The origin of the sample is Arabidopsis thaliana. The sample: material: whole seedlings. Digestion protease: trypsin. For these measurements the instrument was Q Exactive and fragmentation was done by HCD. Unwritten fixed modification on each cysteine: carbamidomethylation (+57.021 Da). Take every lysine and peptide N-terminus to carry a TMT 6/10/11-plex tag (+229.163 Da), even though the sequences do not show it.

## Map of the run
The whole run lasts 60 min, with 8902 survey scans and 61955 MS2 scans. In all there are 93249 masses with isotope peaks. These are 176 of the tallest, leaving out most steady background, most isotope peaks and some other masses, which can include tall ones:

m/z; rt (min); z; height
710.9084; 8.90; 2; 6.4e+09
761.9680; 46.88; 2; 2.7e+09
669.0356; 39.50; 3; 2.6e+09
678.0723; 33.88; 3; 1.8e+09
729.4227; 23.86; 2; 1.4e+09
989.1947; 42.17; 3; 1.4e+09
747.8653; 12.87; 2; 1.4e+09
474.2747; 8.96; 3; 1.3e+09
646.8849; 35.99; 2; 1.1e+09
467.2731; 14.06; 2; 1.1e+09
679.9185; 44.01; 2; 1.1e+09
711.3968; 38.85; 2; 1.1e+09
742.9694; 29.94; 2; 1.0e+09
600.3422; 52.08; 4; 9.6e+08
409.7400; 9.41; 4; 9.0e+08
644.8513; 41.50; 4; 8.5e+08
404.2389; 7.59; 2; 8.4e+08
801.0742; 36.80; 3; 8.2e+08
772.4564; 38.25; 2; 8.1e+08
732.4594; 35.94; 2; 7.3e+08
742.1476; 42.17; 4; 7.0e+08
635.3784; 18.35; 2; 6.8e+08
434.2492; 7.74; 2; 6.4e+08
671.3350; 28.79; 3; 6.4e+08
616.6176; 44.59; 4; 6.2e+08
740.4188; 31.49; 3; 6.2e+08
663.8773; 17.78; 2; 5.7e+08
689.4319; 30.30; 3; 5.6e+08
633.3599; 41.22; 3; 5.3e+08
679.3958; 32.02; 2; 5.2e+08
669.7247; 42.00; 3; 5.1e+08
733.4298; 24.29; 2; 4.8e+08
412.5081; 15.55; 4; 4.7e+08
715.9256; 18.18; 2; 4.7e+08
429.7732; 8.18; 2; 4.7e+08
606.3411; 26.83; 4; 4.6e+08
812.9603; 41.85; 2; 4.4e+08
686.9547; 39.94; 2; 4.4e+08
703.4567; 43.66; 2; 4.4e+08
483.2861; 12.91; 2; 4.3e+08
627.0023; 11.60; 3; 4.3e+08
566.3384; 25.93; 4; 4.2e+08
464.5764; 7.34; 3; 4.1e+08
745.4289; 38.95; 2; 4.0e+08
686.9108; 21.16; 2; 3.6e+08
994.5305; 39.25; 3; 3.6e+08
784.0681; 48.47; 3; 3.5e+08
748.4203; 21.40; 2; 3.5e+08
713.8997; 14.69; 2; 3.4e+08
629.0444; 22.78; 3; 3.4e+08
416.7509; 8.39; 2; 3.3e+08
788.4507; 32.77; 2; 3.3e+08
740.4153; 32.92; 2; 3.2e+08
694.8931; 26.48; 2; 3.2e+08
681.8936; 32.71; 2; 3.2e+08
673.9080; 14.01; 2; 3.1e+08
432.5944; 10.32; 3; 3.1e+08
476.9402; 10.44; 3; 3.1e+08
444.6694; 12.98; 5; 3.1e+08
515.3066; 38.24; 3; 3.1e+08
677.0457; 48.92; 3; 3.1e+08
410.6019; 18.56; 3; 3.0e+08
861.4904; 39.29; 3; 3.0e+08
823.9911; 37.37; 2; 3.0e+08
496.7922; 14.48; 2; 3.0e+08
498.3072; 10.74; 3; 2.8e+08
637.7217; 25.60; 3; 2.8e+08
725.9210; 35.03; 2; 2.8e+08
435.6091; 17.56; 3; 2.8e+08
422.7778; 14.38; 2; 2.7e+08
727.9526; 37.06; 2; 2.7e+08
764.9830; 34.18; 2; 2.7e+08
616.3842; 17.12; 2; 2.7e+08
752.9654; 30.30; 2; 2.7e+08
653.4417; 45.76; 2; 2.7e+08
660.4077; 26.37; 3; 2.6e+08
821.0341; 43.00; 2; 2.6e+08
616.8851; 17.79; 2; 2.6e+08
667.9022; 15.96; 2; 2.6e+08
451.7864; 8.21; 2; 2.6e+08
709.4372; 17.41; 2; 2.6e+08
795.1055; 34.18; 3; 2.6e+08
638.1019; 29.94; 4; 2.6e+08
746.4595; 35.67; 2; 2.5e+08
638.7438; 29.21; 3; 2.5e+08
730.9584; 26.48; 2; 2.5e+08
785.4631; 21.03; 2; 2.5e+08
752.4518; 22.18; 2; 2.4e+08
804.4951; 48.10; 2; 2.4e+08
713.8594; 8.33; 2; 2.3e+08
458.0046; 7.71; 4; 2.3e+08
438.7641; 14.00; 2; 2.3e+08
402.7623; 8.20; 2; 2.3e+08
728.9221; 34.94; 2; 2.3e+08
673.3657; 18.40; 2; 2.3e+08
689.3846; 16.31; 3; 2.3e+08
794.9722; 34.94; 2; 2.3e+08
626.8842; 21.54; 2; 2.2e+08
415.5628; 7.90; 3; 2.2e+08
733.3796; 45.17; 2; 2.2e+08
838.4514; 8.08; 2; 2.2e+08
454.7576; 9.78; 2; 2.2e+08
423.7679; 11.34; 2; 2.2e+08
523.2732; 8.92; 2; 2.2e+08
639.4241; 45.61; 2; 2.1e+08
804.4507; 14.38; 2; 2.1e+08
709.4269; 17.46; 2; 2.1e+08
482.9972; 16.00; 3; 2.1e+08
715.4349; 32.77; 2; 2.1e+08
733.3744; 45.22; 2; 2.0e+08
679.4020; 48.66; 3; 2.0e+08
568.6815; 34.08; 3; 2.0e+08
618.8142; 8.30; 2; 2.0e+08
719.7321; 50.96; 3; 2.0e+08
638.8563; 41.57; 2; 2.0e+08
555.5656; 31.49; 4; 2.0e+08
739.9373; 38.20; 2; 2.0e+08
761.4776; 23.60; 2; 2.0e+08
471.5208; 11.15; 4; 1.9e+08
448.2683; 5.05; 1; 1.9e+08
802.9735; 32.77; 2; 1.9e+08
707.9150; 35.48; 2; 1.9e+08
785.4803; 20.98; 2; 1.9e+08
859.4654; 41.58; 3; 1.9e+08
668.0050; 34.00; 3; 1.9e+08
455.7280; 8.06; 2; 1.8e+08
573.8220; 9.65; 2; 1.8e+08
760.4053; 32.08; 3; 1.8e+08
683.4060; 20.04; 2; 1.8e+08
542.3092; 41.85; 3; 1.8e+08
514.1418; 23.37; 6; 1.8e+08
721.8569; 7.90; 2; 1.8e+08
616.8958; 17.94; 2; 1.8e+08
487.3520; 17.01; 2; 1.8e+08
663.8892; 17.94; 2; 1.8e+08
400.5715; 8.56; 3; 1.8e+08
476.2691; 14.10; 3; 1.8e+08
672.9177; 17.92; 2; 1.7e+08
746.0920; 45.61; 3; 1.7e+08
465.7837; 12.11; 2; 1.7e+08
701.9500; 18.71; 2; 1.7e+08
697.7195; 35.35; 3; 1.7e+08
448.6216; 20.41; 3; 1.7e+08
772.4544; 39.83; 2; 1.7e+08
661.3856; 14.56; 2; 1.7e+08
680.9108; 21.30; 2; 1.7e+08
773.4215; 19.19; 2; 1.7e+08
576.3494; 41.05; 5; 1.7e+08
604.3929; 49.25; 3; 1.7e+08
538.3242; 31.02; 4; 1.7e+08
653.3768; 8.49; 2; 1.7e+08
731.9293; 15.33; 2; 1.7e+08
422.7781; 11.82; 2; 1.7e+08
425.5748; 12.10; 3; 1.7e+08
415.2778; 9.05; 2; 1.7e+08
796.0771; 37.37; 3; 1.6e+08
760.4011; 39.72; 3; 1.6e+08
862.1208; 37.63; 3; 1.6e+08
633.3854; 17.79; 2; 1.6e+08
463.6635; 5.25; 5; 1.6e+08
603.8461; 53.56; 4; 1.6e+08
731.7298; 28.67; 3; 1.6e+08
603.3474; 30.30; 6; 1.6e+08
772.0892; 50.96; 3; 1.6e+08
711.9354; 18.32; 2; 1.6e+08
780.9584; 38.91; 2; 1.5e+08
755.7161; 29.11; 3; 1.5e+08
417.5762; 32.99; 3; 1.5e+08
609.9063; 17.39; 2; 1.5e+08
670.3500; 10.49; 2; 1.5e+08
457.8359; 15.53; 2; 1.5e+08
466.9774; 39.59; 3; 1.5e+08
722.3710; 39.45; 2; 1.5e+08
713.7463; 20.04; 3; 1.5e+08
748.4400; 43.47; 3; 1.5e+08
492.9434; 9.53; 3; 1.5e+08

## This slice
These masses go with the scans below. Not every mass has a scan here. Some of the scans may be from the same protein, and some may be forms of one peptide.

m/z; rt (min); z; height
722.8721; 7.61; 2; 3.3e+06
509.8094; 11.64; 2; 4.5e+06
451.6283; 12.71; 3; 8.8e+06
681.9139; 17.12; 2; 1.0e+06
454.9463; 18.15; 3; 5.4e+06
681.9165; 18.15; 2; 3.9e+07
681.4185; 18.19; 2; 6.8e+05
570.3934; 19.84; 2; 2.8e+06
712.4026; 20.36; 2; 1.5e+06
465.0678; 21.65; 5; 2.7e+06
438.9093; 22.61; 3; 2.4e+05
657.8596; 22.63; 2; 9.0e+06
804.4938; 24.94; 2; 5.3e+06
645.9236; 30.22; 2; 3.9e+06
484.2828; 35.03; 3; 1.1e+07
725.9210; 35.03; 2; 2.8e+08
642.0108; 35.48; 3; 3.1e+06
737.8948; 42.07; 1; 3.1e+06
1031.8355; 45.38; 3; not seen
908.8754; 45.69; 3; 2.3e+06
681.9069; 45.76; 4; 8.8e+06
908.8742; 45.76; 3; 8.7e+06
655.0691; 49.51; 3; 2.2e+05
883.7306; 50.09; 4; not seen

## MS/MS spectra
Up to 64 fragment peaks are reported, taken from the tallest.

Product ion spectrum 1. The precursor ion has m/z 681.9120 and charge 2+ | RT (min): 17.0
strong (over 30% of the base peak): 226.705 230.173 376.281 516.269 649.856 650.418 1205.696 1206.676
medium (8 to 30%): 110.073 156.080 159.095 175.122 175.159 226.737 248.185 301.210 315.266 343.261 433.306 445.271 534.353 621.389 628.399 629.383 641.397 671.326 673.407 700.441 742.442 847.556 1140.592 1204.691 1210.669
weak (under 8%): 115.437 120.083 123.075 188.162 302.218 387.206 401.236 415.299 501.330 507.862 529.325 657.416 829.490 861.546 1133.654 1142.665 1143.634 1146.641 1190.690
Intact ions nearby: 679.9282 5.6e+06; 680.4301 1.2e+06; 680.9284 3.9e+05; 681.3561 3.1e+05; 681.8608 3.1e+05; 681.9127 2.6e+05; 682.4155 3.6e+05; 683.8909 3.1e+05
Call: GNN[Deamidated]LLSTGK
Match probability: 95%
From: Glutathione S-transferase F6 (GSTF6, P42760)
Annotation: 230.173: intact tag | 376.281: y1 | 401.236: b2 | 415.299: y2-H2O | 433.306: y2 | 516.269: b3 | 534.353: y3 | 621.389: y4 | 673.407: p-NH3++ | 742.442: b5 | 847.556: y6

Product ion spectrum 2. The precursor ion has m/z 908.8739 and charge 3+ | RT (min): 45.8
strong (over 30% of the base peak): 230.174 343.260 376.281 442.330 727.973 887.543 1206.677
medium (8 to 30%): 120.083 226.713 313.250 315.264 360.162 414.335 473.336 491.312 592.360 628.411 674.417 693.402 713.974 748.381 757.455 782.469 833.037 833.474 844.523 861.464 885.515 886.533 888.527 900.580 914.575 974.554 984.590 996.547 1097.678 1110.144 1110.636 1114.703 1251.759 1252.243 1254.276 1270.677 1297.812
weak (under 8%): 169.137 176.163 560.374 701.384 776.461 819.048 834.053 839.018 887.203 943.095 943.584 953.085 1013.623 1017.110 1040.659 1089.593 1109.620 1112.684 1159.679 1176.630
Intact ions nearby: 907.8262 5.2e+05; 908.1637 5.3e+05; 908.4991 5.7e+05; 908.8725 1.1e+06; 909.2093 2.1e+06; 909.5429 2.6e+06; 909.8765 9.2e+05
Call: LVWEQVLKPLYGM[Oxidation]TTDK
Match probability: 99%
From: Glutathione S-transferase F6 (GSTF6, P42760) (or a close relative)
Annotation: 230.174: intact tag | 315.264: a1 | 343.260: b1 | 376.281: y1 | 414.335: a2 | 442.330: b2 | 491.312: y2 | 592.360: y3 | 628.411: b3 | 693.402: y4 | 727.973: b8++ | 757.455: b4 | 833.037: b10++ | 833.474: y6-CH4SO | 885.515: b5 | 886.533: b5 iso1 | 887.543: p-CH4SO+++ | 914.575: b11++ | 943.095: b12++ | 943.584: b12++ iso1 | 984.590: b6 | 996.547: y7-CH4SO | 1097.678: b7 | 1109.620: y8-CH4SO | 1206.677: y9-CH4SO | 1270.677: y9

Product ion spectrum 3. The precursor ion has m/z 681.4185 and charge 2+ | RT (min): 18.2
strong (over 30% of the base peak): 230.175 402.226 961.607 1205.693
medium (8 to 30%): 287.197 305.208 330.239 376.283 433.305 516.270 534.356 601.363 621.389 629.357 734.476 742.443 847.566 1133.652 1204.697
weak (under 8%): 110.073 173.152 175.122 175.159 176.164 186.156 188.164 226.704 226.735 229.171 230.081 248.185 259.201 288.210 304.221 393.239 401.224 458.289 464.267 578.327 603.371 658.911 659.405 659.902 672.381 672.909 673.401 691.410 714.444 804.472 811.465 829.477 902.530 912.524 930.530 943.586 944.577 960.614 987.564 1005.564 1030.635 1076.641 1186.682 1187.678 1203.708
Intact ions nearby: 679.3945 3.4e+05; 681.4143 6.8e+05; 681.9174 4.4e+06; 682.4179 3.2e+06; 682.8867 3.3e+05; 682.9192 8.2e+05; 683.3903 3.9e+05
Relative to scan 1, the neutral mass is about 0.99 Da lighter. Recurring here: that scan's y1, y2, y3, y4 and y6.
Call: GNNLLSTGK
Match probability: 99%
From: Glutathione S-transferase F6 (GSTF6, P42760)
Annotation: 230.175: intact tag | 259.201: a1 | 287.197: b1 | 376.283: y1 | 433.305: y2 | 534.356: y3 | 603.371: y4-H2O | 621.389: y4 | 672.909: p-NH3++ | 673.401: p-NH3++ iso1 | 734.476: y5 | 811.465: b6-NH3 | 847.566: y6 | 912.524: b7-NH3 | 944.577: y7-NH3 | 961.607: y7

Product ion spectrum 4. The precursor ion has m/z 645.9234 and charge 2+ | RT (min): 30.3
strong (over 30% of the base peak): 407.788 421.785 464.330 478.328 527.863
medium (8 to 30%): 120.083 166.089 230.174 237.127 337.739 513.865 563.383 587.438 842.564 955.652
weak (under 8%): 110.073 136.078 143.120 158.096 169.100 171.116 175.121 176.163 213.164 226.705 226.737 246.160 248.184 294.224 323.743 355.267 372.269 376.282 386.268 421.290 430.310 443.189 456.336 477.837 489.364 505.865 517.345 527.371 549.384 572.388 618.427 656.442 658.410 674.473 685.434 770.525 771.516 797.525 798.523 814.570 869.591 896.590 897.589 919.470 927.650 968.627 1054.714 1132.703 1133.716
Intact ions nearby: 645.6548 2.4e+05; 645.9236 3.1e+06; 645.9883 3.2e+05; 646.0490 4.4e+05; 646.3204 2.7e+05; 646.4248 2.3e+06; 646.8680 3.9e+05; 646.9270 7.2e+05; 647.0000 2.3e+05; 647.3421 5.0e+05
Call: KSPALVAF
Match probability: 99%
From: Heat shock 70 kDa protein 17 (HSP70-17, F4JMJ1)
Annotation: 120.083: imm F | 143.120: VA-CO internal | 166.089: y1 | 169.100: PA internal | 171.116: VA internal | 213.164: LV internal | 230.174: intact tag | 237.127: y2 | 421.785: b4++ | 478.328: b5++ | 527.863: b6++ | 563.383: b7++ | 587.438: b1 | 674.473: b2 | 814.570: a4 | 842.564: b4 | 927.650: a5 | 955.652: b5 | 1054.714: b6

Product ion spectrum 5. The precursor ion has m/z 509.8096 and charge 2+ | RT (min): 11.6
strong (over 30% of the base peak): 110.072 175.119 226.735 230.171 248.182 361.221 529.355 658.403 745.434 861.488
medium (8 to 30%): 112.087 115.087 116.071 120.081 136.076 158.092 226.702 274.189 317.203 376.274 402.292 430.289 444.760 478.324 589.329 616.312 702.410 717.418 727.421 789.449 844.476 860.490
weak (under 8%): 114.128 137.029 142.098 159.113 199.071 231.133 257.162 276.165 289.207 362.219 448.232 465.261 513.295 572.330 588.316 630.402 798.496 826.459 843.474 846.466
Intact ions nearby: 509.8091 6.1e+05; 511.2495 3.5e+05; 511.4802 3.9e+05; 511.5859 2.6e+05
Call: SIVESVR
Match probability: 90%
From: External alternative NAD(P)H-ubiquinone oxidoreductase B1, mitochondrial (NDB1, Q1JPL4)
Annotation: 112.087: imm R-NH3 | 158.092: y1-NH3 | 175.119: y1 | 230.171: intact tag | 257.162: y2-NH3 | 274.189: y2 | 289.207: a1 | 317.203: b1 | 361.221: y3 | 362.219: y3 iso1 | 402.292: a2 | 430.289: b2 | 529.355: b3 | 589.329: y5 | 630.402: a4 | 658.403: b4 | 702.410: y6 | 727.421: b5-H2O | 745.434: b5 | 844.476: b6

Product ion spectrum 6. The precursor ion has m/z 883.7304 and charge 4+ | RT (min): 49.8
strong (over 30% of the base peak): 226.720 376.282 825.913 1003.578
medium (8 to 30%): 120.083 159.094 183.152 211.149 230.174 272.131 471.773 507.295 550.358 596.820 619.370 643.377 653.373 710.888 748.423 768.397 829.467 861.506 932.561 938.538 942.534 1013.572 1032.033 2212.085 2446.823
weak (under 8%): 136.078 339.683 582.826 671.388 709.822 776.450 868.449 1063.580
Call: QEVHTN[Deamidated]GPVLDDDILADPLVIDAIENEK
Match probability: 85%
Other contenders: something unlisted - 15%
From: Ferredoxin-dependent glutamate synthase 1, chloroplastic/mitochondrial (GLU1, Q9ZNZ7)
Annotation: 230.174: intact tag | 376.282: y1 | 596.820: b9++ | 619.370: y3 | 653.373: b10++ | 710.888: b11++ | 748.423: y4 | 768.397: b12++ | 825.913: b13++ | 861.506: y5 | 932.561: y6 | 1032.033: b17++

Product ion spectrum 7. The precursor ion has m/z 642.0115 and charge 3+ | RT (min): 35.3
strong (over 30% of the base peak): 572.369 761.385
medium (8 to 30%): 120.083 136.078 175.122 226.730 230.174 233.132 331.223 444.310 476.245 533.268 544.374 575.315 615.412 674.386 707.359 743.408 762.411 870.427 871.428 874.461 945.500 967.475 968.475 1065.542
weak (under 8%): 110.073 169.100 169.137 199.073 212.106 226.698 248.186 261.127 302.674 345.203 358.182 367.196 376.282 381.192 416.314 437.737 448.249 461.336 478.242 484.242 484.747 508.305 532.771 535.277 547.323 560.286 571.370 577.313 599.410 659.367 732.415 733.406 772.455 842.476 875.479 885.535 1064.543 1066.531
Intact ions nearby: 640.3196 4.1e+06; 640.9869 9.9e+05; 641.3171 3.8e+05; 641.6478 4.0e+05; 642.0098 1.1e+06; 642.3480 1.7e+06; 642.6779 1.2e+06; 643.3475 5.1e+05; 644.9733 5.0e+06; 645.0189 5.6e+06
Call: DMVVSVPPYFGQAER
Match probability: 99%
From: Heat shock 70 kDa protein 17 (HSP70-17, F4JMJ1)
Annotation: 120.083: imm F | 136.078: imm Y | 175.122: y1 | 230.174: intact tag | 345.203: b1 | 358.182: PPY internal | 448.249: a2 | 476.245: b2 | 484.242: y8++ | 532.771: y9++ | 547.323: a3 | 560.286: y5 | 575.315: b3 | 674.386: b4 | 707.359: y6 | 743.408: b5-H2O | 842.476: b6-H2O | 870.427: y7 | 967.475: y8 | 968.475: y8 iso1 | 1064.543: y9

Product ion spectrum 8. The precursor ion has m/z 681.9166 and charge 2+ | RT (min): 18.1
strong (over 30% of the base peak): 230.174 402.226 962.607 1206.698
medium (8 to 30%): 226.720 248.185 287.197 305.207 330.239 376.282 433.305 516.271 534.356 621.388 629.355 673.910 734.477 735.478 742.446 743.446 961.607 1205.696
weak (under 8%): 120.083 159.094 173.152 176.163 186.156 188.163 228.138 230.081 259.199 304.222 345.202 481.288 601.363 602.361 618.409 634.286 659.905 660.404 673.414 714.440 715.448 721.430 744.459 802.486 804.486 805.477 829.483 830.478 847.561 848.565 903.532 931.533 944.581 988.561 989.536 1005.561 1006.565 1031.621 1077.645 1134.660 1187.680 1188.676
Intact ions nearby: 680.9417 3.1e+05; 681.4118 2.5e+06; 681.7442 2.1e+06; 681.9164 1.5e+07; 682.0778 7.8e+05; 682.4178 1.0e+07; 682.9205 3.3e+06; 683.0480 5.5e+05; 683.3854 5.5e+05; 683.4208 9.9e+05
Same precursor as scan 1. A modification may sit on another residue here, which would move the fragments between the two sites. Shared peaks include that scan's b3, b5, y1, y2, y3, y4 and y6.
Call: GN[Deamidated]NLLSTGK
Match probability: 99%
From: Glutathione S-transferase F6 (GSTF6, P42760)
Annotation: 230.174: intact tag | 259.199: a1 | 287.197: b1 | 376.282: y1 | 402.226: b2 | 433.305: y2 | 516.271: b3 | 534.356: y3 | 601.363: a4 | 621.388: y4 | 629.355: b4 | 714.440: a5 | 734.477: y5 | 742.446: b5 | 829.483: b6 | 847.561: y6 | 944.581: y7-NH3 | 961.607: y7

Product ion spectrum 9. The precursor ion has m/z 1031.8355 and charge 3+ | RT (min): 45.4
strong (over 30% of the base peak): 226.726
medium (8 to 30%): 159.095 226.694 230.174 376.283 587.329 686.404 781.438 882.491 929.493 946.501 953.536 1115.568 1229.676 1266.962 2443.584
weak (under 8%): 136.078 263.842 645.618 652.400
Call: LDEVQDWLYM[Oxidation]DGEDANATEFEK with an M+1 precursor
Match probability: 75%
Other contenders: LDEVQDWLYM[Oxidation]DGEDAN[Deamidated]ATEFEK - 15%
The extra dalton could be deamidation or an isotope peak.
From: Heat shock 70 kDa protein 17 (HSP70-17, F4JMJ1)
Annotation for the first candidate: 136.078: imm Y | 159.095: imm W | 230.174: intact tag | 376.283: y1 | 587.329: b3 | 652.400: y3 | 686.404: b4 | 781.438: y4 | 882.491: y5 | 929.493: b6 | 953.536: y6 | 1115.568: b7

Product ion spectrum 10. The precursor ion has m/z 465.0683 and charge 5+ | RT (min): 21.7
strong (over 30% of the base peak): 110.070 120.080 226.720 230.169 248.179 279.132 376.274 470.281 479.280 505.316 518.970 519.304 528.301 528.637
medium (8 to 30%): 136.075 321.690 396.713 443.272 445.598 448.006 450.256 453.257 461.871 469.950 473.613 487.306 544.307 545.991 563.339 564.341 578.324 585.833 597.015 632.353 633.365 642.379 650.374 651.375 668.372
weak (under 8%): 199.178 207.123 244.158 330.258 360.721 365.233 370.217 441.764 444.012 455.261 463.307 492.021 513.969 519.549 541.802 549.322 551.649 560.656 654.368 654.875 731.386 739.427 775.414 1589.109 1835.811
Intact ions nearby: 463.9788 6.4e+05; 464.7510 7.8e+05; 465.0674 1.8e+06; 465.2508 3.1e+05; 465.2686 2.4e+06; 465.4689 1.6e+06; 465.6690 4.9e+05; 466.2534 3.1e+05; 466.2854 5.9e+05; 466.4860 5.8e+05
Call: unidentified

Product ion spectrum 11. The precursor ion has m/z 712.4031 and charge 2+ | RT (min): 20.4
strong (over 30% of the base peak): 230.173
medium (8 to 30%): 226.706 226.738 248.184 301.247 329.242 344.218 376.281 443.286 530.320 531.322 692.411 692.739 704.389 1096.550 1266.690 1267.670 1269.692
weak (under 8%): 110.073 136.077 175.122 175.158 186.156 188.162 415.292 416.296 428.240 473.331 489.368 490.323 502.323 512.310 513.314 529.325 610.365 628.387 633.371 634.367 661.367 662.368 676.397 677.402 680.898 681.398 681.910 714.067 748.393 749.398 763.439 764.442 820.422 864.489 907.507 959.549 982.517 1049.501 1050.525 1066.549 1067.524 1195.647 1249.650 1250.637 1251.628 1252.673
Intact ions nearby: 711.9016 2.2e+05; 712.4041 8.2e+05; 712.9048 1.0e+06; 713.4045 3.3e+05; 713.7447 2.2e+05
Call: VNSMSWNK
Match probability: 99%
From: Serine carboxypeptidase-like 42 (SCPL42, Q9FH05)
Annotation: 230.173: intact tag | 301.247: a1 | 329.242: b1 | 376.281: y1 | 415.292: a2 | 443.286: b2 | 490.323: y2 | 502.323: a3 | 512.310: b3-H2O | 530.320: b3 | 633.371: a4 | 661.367: b4 | 748.393: b5 | 763.439: y4

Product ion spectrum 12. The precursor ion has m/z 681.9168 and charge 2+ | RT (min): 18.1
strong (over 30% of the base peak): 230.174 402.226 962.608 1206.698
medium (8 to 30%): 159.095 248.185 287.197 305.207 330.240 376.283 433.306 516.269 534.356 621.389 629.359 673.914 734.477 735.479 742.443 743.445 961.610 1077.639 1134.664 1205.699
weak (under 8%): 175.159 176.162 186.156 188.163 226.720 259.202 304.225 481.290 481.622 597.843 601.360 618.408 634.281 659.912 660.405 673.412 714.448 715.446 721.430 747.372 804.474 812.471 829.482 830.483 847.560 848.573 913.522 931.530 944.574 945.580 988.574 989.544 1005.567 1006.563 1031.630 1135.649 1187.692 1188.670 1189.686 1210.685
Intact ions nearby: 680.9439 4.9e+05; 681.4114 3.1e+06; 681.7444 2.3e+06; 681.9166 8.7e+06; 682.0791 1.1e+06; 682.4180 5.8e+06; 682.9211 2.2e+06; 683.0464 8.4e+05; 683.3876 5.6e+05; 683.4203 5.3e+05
Same precursor as scan 8 and at about the same time. Shared peaks include that scan's b6, y1, y2, y3, y4, y5, y6 and y7.
Call: GN[Deamidated]NLLSTGK
Match probability: 99%
From: Glutathione S-transferase F6 (GSTF6, P42760)
Annotation: 230.174: intact tag | 259.202: a1 | 287.197: b1 | 376.283: y1 | 402.226: b2 | 433.306: y2 | 516.269: b3 | 534.356: y3 | 601.360: a4 | 621.389: y4 | 629.359: b4 | 714.448: a5 | 734.477: y5 | 742.443: b5 | 829.482: b6 | 847.560: y6 | 944.574: y7-NH3 | 945.580: y7-NH3 iso1 | 961.610: y7

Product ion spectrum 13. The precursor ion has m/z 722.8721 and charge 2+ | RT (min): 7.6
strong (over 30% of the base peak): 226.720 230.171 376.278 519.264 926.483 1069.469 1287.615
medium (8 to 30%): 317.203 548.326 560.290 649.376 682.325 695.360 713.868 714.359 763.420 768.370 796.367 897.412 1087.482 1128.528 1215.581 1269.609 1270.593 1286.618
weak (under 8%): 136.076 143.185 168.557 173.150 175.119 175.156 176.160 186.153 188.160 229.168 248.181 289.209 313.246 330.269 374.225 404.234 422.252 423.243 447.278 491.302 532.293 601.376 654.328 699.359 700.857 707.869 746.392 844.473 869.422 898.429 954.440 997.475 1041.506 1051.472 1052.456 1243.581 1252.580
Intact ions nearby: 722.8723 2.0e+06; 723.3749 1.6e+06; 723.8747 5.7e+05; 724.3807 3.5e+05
Call: SSDYNTGDK
Match probability: 90%
From: Serine carboxypeptidase-like 42 (SCPL42, Q9FH05) (or a close relative)
Annotation: 136.076: imm Y | 230.171: intact tag | 289.209: a1 | 317.203: b1 | 376.278: y1 | 404.234: b2 | 491.302: y2 | 519.264: b3 | 548.326: y3 | 649.376: y4 | 654.328: a4 | 682.325: b4 | 713.868: p-H2O++ | 714.359: p-NH3++ | 746.392: y5-NH3 | 763.420: y5 | 768.370: a5 | 796.367: b5 | 869.422: a6 | 897.412: b6 | 898.429: b6 iso1 | 926.483: y6 | 954.440: b7 | 1041.506: y7 | 1051.472: b8-H2O | 1052.456: b8-NH3 | 1069.469: b8 | 1128.528: y8

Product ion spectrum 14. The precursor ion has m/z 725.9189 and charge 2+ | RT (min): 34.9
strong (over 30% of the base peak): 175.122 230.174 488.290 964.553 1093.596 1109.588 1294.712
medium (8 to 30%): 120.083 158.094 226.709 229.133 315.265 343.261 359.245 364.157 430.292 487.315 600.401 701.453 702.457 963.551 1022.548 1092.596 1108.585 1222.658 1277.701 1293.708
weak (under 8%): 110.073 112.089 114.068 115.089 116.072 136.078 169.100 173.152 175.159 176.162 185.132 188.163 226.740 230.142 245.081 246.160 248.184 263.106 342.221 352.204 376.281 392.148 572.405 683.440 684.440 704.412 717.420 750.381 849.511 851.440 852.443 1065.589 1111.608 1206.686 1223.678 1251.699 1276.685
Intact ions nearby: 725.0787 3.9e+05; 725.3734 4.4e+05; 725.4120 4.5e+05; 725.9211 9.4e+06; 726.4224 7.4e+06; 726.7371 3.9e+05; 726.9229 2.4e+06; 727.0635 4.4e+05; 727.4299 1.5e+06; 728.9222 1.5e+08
Call: ISGLTFDELAR
Match probability: 99%
From: Ferredoxin-dependent glutamate synthase 1, chloroplastic/mitochondrial (GLU1, Q9ZNZ7)
Annotation: 112.089: imm R-NH3 | 120.083: imm F | 158.094: y1-NH3 | 175.122: y1 | 185.132: LA internal | 229.133: y2-NH3 | 230.174: intact tag | 245.081: DE internal | 246.160: y2 | 263.106: FD internal | 315.265: a1 | 342.221: y3-NH3 | 343.261: b1 | 359.245: y3 | 364.157: TFD internal | 392.148: FDE internal | 430.292: b2 | 487.315: b3 | 488.290: y4 | 572.405: a4 | 600.401: b4 | 683.440: b5-H2O | 701.453: b5 | 851.440: y7 | 963.551: b7 | 1092.596: b8 | 1108.585: y10

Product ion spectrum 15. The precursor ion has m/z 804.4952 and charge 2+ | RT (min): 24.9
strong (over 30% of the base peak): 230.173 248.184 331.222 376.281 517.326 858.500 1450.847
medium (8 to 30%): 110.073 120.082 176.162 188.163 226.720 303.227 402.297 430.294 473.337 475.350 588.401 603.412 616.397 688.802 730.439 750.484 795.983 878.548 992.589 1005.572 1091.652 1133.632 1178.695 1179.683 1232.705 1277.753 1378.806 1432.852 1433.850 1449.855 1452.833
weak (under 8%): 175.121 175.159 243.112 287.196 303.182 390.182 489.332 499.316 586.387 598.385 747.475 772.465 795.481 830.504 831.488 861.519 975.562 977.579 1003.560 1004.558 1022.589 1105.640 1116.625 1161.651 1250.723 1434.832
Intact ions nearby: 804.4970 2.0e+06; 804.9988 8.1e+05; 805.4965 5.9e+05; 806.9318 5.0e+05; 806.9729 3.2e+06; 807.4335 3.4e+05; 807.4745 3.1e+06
Call: TVSVNQFQVK
Match probability: 99%
From: Heat shock 70 kDa protein 17 (HSP70-17, F4JMJ1)
Annotation: 120.082: imm F | 230.173: intact tag | 243.112: NQ internal | 303.227: a1 | 331.222: b1 | 376.281: y1 | 390.182: NQF internal | 402.297: a2 | 430.294: b2 | 475.350: y2 | 489.332: a3 | 499.316: b3-H2O | 517.326: b3 | 586.387: y3-NH3 | 588.401: a4 | 598.385: b4-H2O | 603.412: y3 | 616.397: b4 | 730.439: b5 | 750.484: y4 | 795.481: p-H2O++ | 795.983: p-NH3++ | 830.504: a6 | 858.500: b6 | 861.519: y5-NH3 | 878.548: y5 | 975.562: y6-NH3 | 977.579: a7 | 992.589: y6 | 1005.572: b7 | 1091.652: y7 | 1105.640: a8 | 1133.632: b8 | 1161.651: y8-NH3 | 1178.695: y8 | 1179.683: y8 iso1 | 1232.705: b9 | 1277.753: y9

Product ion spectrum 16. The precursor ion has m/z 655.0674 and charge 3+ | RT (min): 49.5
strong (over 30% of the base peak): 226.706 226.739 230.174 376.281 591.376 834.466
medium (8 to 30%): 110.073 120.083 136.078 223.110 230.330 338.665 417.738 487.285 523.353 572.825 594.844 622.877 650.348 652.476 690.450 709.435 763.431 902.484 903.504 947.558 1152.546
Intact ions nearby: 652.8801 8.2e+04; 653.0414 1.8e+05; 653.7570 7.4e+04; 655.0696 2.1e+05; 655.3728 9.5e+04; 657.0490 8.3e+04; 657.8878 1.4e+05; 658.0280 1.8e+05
Call: DAAYLALLNVVNTK
Match probability: 99%
From: Exocyst complex component SEC15A (SEC15A, Q9LXX6)
Annotation: 136.078: imm Y | 230.174: intact tag | 376.281: y1 | 487.285: b3 | 591.376: y3 | 650.348: b4 | 690.450: y4 | 763.431: b5 | 834.466: b6 | 947.558: b7

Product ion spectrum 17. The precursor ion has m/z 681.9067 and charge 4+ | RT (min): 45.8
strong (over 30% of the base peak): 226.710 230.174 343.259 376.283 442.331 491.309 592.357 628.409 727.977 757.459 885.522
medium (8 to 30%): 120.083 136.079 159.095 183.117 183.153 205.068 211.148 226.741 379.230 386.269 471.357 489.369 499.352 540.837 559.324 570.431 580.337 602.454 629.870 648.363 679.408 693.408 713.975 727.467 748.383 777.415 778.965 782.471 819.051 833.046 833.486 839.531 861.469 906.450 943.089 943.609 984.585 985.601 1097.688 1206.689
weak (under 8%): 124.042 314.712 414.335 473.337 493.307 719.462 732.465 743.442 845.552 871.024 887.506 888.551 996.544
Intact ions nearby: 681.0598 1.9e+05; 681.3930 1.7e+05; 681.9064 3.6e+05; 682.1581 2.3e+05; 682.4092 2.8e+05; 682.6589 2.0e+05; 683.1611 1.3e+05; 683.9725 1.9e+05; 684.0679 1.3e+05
The same neutral mass as scan 2, in a different charge state and at about the same time. Recurring here: scan 2's b7, b8++, b10++, b12++, y1, y2, y3 and y4.
Call: LVWEQVLKPLYGM[Oxidation]TTDK
Match probability: 99%
From: Glutathione S-transferase F6 (GSTF6, P42760) (or a close relative)
Annotation: 136.079: imm Y | 159.095: imm W | 183.153: PL-CO internal | 205.068: GM[Oxidation] internal | 211.148: PL internal | 230.174: intact tag | 343.259: b1 | 376.283: y1 | 414.335: a2 | 442.331: b2 | 471.357: LK internal | 491.309: y2 | 570.431: VLK internal | 592.357: y3 | 628.409: b3 | 693.408: y4 | 719.462: b8-NH3++ | 727.977: b8++ | 757.459: b4 | 833.046: b10++ | 871.024: y11++ | 885.522: b5 | 943.089: b12++ | 984.585: b6 | 985.601: b6 iso1 | 996.544: y7-CH4SO | 1097.688: b7 | 1206.689: y9-CH4SO

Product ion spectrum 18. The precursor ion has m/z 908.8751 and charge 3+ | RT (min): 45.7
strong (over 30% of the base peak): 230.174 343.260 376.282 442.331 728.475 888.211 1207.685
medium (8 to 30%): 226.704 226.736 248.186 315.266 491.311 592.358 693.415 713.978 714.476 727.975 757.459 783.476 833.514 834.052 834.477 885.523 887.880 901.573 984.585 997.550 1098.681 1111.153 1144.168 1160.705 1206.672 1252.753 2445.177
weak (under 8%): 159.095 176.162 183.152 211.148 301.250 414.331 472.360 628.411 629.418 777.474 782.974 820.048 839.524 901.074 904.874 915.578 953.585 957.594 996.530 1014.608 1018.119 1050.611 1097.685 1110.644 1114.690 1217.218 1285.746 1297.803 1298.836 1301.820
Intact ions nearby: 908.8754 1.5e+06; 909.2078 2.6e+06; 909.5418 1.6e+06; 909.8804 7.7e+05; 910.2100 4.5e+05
Same precursor as scan 2 and at about the same time. Shared peaks include scan 2's b5, b6, b7, b8++, y1, y2, y3 and y4.
Call: LVWEQVLKPLYGM[Oxidation]TTDK
Match probability: 99%
From: Glutathione S-transferase F6 (GSTF6, P42760) (or a close relative)
Annotation: 159.095: imm W | 230.174: intact tag | 315.266: a1 | 343.260: b1 | 376.282: y1 | 414.331: a2 | 442.331: b2 | 491.311: y2 | 592.358: y3 | 628.411: b3 | 693.415: y4 | 727.975: b8++ | 757.459: b4 | 885.523: b5 | 984.585: b6 | 996.530: y7-CH4SO | 1097.685: b7 | 1206.672: y9-CH4SO | 1207.685: y9-CH4SO iso1

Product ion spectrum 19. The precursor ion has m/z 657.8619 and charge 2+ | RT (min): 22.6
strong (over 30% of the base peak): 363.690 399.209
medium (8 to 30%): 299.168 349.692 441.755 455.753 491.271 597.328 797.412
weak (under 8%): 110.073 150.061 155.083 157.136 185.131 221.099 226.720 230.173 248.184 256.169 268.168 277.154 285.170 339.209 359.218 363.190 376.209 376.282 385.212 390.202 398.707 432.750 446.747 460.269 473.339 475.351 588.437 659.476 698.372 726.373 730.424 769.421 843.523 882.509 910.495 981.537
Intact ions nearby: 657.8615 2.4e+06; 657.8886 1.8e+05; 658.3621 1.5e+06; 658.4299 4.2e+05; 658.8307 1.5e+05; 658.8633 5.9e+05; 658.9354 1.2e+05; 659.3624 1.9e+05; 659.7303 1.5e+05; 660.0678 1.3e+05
Call: ETHEAIAIAM
Match probability: 99%
From: Ferredoxin-dependent glutamate synthase 1, chloroplastic/mitochondrial (GLU1, Q9ZNZ7)
Annotation: 110.073: imm H | 150.061: y1 | 157.136: AI-CO internal | 185.131: AI internal | 221.099: y2 | 230.173: intact tag | 256.169: AIA internal | 359.218: b1 | 385.212: EAIA internal | 390.202: b5-H2O++ | 399.209: b5++ | 446.747: b6-H2O++ | 455.753: b6++ | 460.269: b2 | 491.271: b7++ | 597.328: b3 | 698.372: a4 | 726.373: b4 | 769.421: a5 | 797.412: b5 | 882.509: a6 | 910.495: b6 | 981.537: b7

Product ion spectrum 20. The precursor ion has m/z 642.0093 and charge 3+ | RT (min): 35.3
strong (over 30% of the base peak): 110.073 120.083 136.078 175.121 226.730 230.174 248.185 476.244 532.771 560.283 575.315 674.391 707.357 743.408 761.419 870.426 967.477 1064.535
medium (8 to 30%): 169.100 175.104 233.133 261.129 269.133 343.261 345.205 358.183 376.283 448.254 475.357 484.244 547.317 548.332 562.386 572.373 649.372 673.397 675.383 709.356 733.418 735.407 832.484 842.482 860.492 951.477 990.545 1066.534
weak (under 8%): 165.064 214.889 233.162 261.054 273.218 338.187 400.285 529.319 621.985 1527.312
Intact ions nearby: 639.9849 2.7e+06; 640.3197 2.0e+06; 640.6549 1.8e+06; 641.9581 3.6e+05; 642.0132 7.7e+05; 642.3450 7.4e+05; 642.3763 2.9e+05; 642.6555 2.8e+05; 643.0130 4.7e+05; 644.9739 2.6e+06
Same precursor as scan 7 and at about the same time. The peaks in common include scan 7's y1, y5, y6, y7, y8, y8++, y9 and y9++.
Call: DMVVSVPPYFGQAER
Match probability: 99%
From: Heat shock 70 kDa protein 17 (HSP70-17, F4JMJ1)
Annotation: 120.083: imm F | 136.078: imm Y | 175.121: y1 | 230.174: intact tag | 233.133: PY-CO internal | 261.129: PY internal | 345.205: b1 | 358.183: y3-NH3 | 448.254: a2 | 476.244: b2 | 484.244: y8++ | 532.771: y9++ | 547.317: a3 | 560.283: y5 | 575.315: b3 | 674.391: b4 | 675.383: b4 iso1 | 707.357: y6 | 733.418: a5 | 743.408: b5-H2O | 761.419: b5 | 832.484: a6 | 842.482: b6-H2O | 860.492: b6 | 870.426: y7 | 967.477: y8 | 1064.535: y9

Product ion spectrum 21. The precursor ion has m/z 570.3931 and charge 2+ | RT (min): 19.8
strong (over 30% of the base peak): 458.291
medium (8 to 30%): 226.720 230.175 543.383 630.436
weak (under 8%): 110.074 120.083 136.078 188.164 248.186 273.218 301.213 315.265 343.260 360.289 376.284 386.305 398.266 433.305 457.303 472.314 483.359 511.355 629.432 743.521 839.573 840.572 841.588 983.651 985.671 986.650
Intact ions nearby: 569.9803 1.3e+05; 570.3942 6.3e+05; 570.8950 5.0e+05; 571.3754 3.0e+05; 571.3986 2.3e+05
Call: APIPVGK
Match probability: 90%
From: Ferredoxin-dependent glutamate synthase 1, chloroplastic/mitochondrial (GLU1, Q9ZNZ7)
Annotation: 230.175: intact tag | 273.218: a1 | 301.213: b1 | 376.284: y1 | 398.266: b2 | 433.305: y2 | 483.359: a3 | 511.355: b3 | 629.432: y4 | 839.573: y6

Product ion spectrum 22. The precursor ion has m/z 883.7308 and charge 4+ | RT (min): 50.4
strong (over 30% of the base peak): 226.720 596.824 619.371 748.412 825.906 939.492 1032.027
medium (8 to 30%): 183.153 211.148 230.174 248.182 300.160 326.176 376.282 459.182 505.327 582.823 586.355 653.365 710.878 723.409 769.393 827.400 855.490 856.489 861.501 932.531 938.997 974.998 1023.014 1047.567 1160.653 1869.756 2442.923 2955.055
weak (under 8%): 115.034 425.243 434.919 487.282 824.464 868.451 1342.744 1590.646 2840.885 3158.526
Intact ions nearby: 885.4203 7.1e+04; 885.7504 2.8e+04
Call: QEVHTN[Deamidated]GPVLDDDILADPLVIDAIENEK
Match probability: 50%
Other contenders: QEVHTN[Deamidated]GPVLDDDIIADPLVIDAIENEK - 50%
I/L variants: identical fragment masses.
From: Ferredoxin-dependent glutamate synthase 1, chloroplastic/mitochondrial (GLU1, Q9ZNZ7)
Annotation for the first candidate: 183.153: PL-CO internal | 211.148: PL internal | 230.174: intact tag | 300.160: LAD internal | 326.176: DPL internal | 376.282: y1 | 425.243: PVLD internal | 459.182: LDDD internal | 487.282: b2 | 505.327: y2 | 586.355: b3 | 596.824: b9++ | 619.371: y3 | 653.365: b10++ | 710.878: b11++ | 723.409: b4 | 748.412: y4 | 824.464: b5 | 825.906: b13++ | 861.501: y5 | 932.531: y6 | 938.997: b15++ | 939.492: b6 | 1023.014: b17-H2O++ | 1032.027: b17++ | 1047.567: y7 | 1160.653: y8

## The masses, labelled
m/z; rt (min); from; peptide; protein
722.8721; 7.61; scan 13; SSDYNTGDK; SCPL42 (or a close relative)
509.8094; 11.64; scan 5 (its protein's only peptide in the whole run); SIVESVR; NDB1 (rests on one peptide)
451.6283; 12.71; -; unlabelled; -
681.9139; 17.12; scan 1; GNN[Deamidated]LLSTGK; GSTF6
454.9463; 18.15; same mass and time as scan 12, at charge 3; GN[Deamidated]NLLSTGK; GSTF6
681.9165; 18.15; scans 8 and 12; GN[Deamidated]NLLSTGK; GSTF6
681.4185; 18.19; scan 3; GNNLLSTGK; GSTF6
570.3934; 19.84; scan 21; APIPVGK; GLU1
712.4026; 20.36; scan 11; VNSMSWNK; SCPL42
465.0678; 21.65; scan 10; unlabelled; -
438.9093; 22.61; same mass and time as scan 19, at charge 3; ETHEAIAIAM; GLU1
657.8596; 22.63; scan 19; ETHEAIAIAM; GLU1
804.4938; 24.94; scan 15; TVSVNQFQVK; HSP70-17
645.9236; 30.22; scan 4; KSPALVAF; HSP70-17
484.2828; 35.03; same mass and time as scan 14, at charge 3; ISGLTFDELAR; GLU1
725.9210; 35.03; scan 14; ISGLTFDELAR; GLU1
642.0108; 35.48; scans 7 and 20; DMVVSVPPYFGQAER; HSP70-17
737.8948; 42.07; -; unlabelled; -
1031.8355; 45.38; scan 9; LDEVQDWLYM[Oxidation]DGEDANATEFEK with an M+1 precursor (uncertain); HSP70-17
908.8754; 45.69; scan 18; LVWEQVLKPLYGM[Oxidation]TTDK; GSTF6 (or a close relative)
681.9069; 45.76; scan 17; LVWEQVLKPLYGM[Oxidation]TTDK; GSTF6 (or a close relative)
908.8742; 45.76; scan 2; LVWEQVLKPLYGM[Oxidation]TTDK; GSTF6 (or a close relative)
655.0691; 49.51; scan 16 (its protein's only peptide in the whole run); DAAYLALLNVVNTK; SEC15A (rests on one peptide)
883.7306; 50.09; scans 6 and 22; QEVHTN[Deamidated]GPVLDDDILADPLVIDAIENEK; GLU1

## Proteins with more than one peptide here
- Scans 1, 2, 3, 8, 12, 17 and 18: 2 peptides of Glutathione S-transferase F6 (GSTF6, P42760). These scans cover residues 83-91 and 114-130 of its 208 residues. 1 of the peptides could also come from a close relative.
- Scans 4, 7, 9, 15 and 20: 4 peptides of Heat shock 70 kDa protein 17 (HSP70-17, F4JMJ1). These scans cover residues 61-68, 164-178, 247-256 and 698-719 of its 867 residues.
- Scans 6, 14, 19, 21 and 22: 4 peptides of Ferredoxin-dependent glutamate synthase 1, chloroplastic/mitochondrial (GLU1, Q9ZNZ7). These scans cover residues 863-873, 954-960, 984-993 and 1338-1365 of its 1622 residues.
- Scans 11 and 13: 2 peptides of Serine carboxypeptidase-like 42 (SCPL42, Q9FH05). These scans cover residues 112-119 and 140-148 of its 473 residues. 1 of the peptides could also come from a close relative.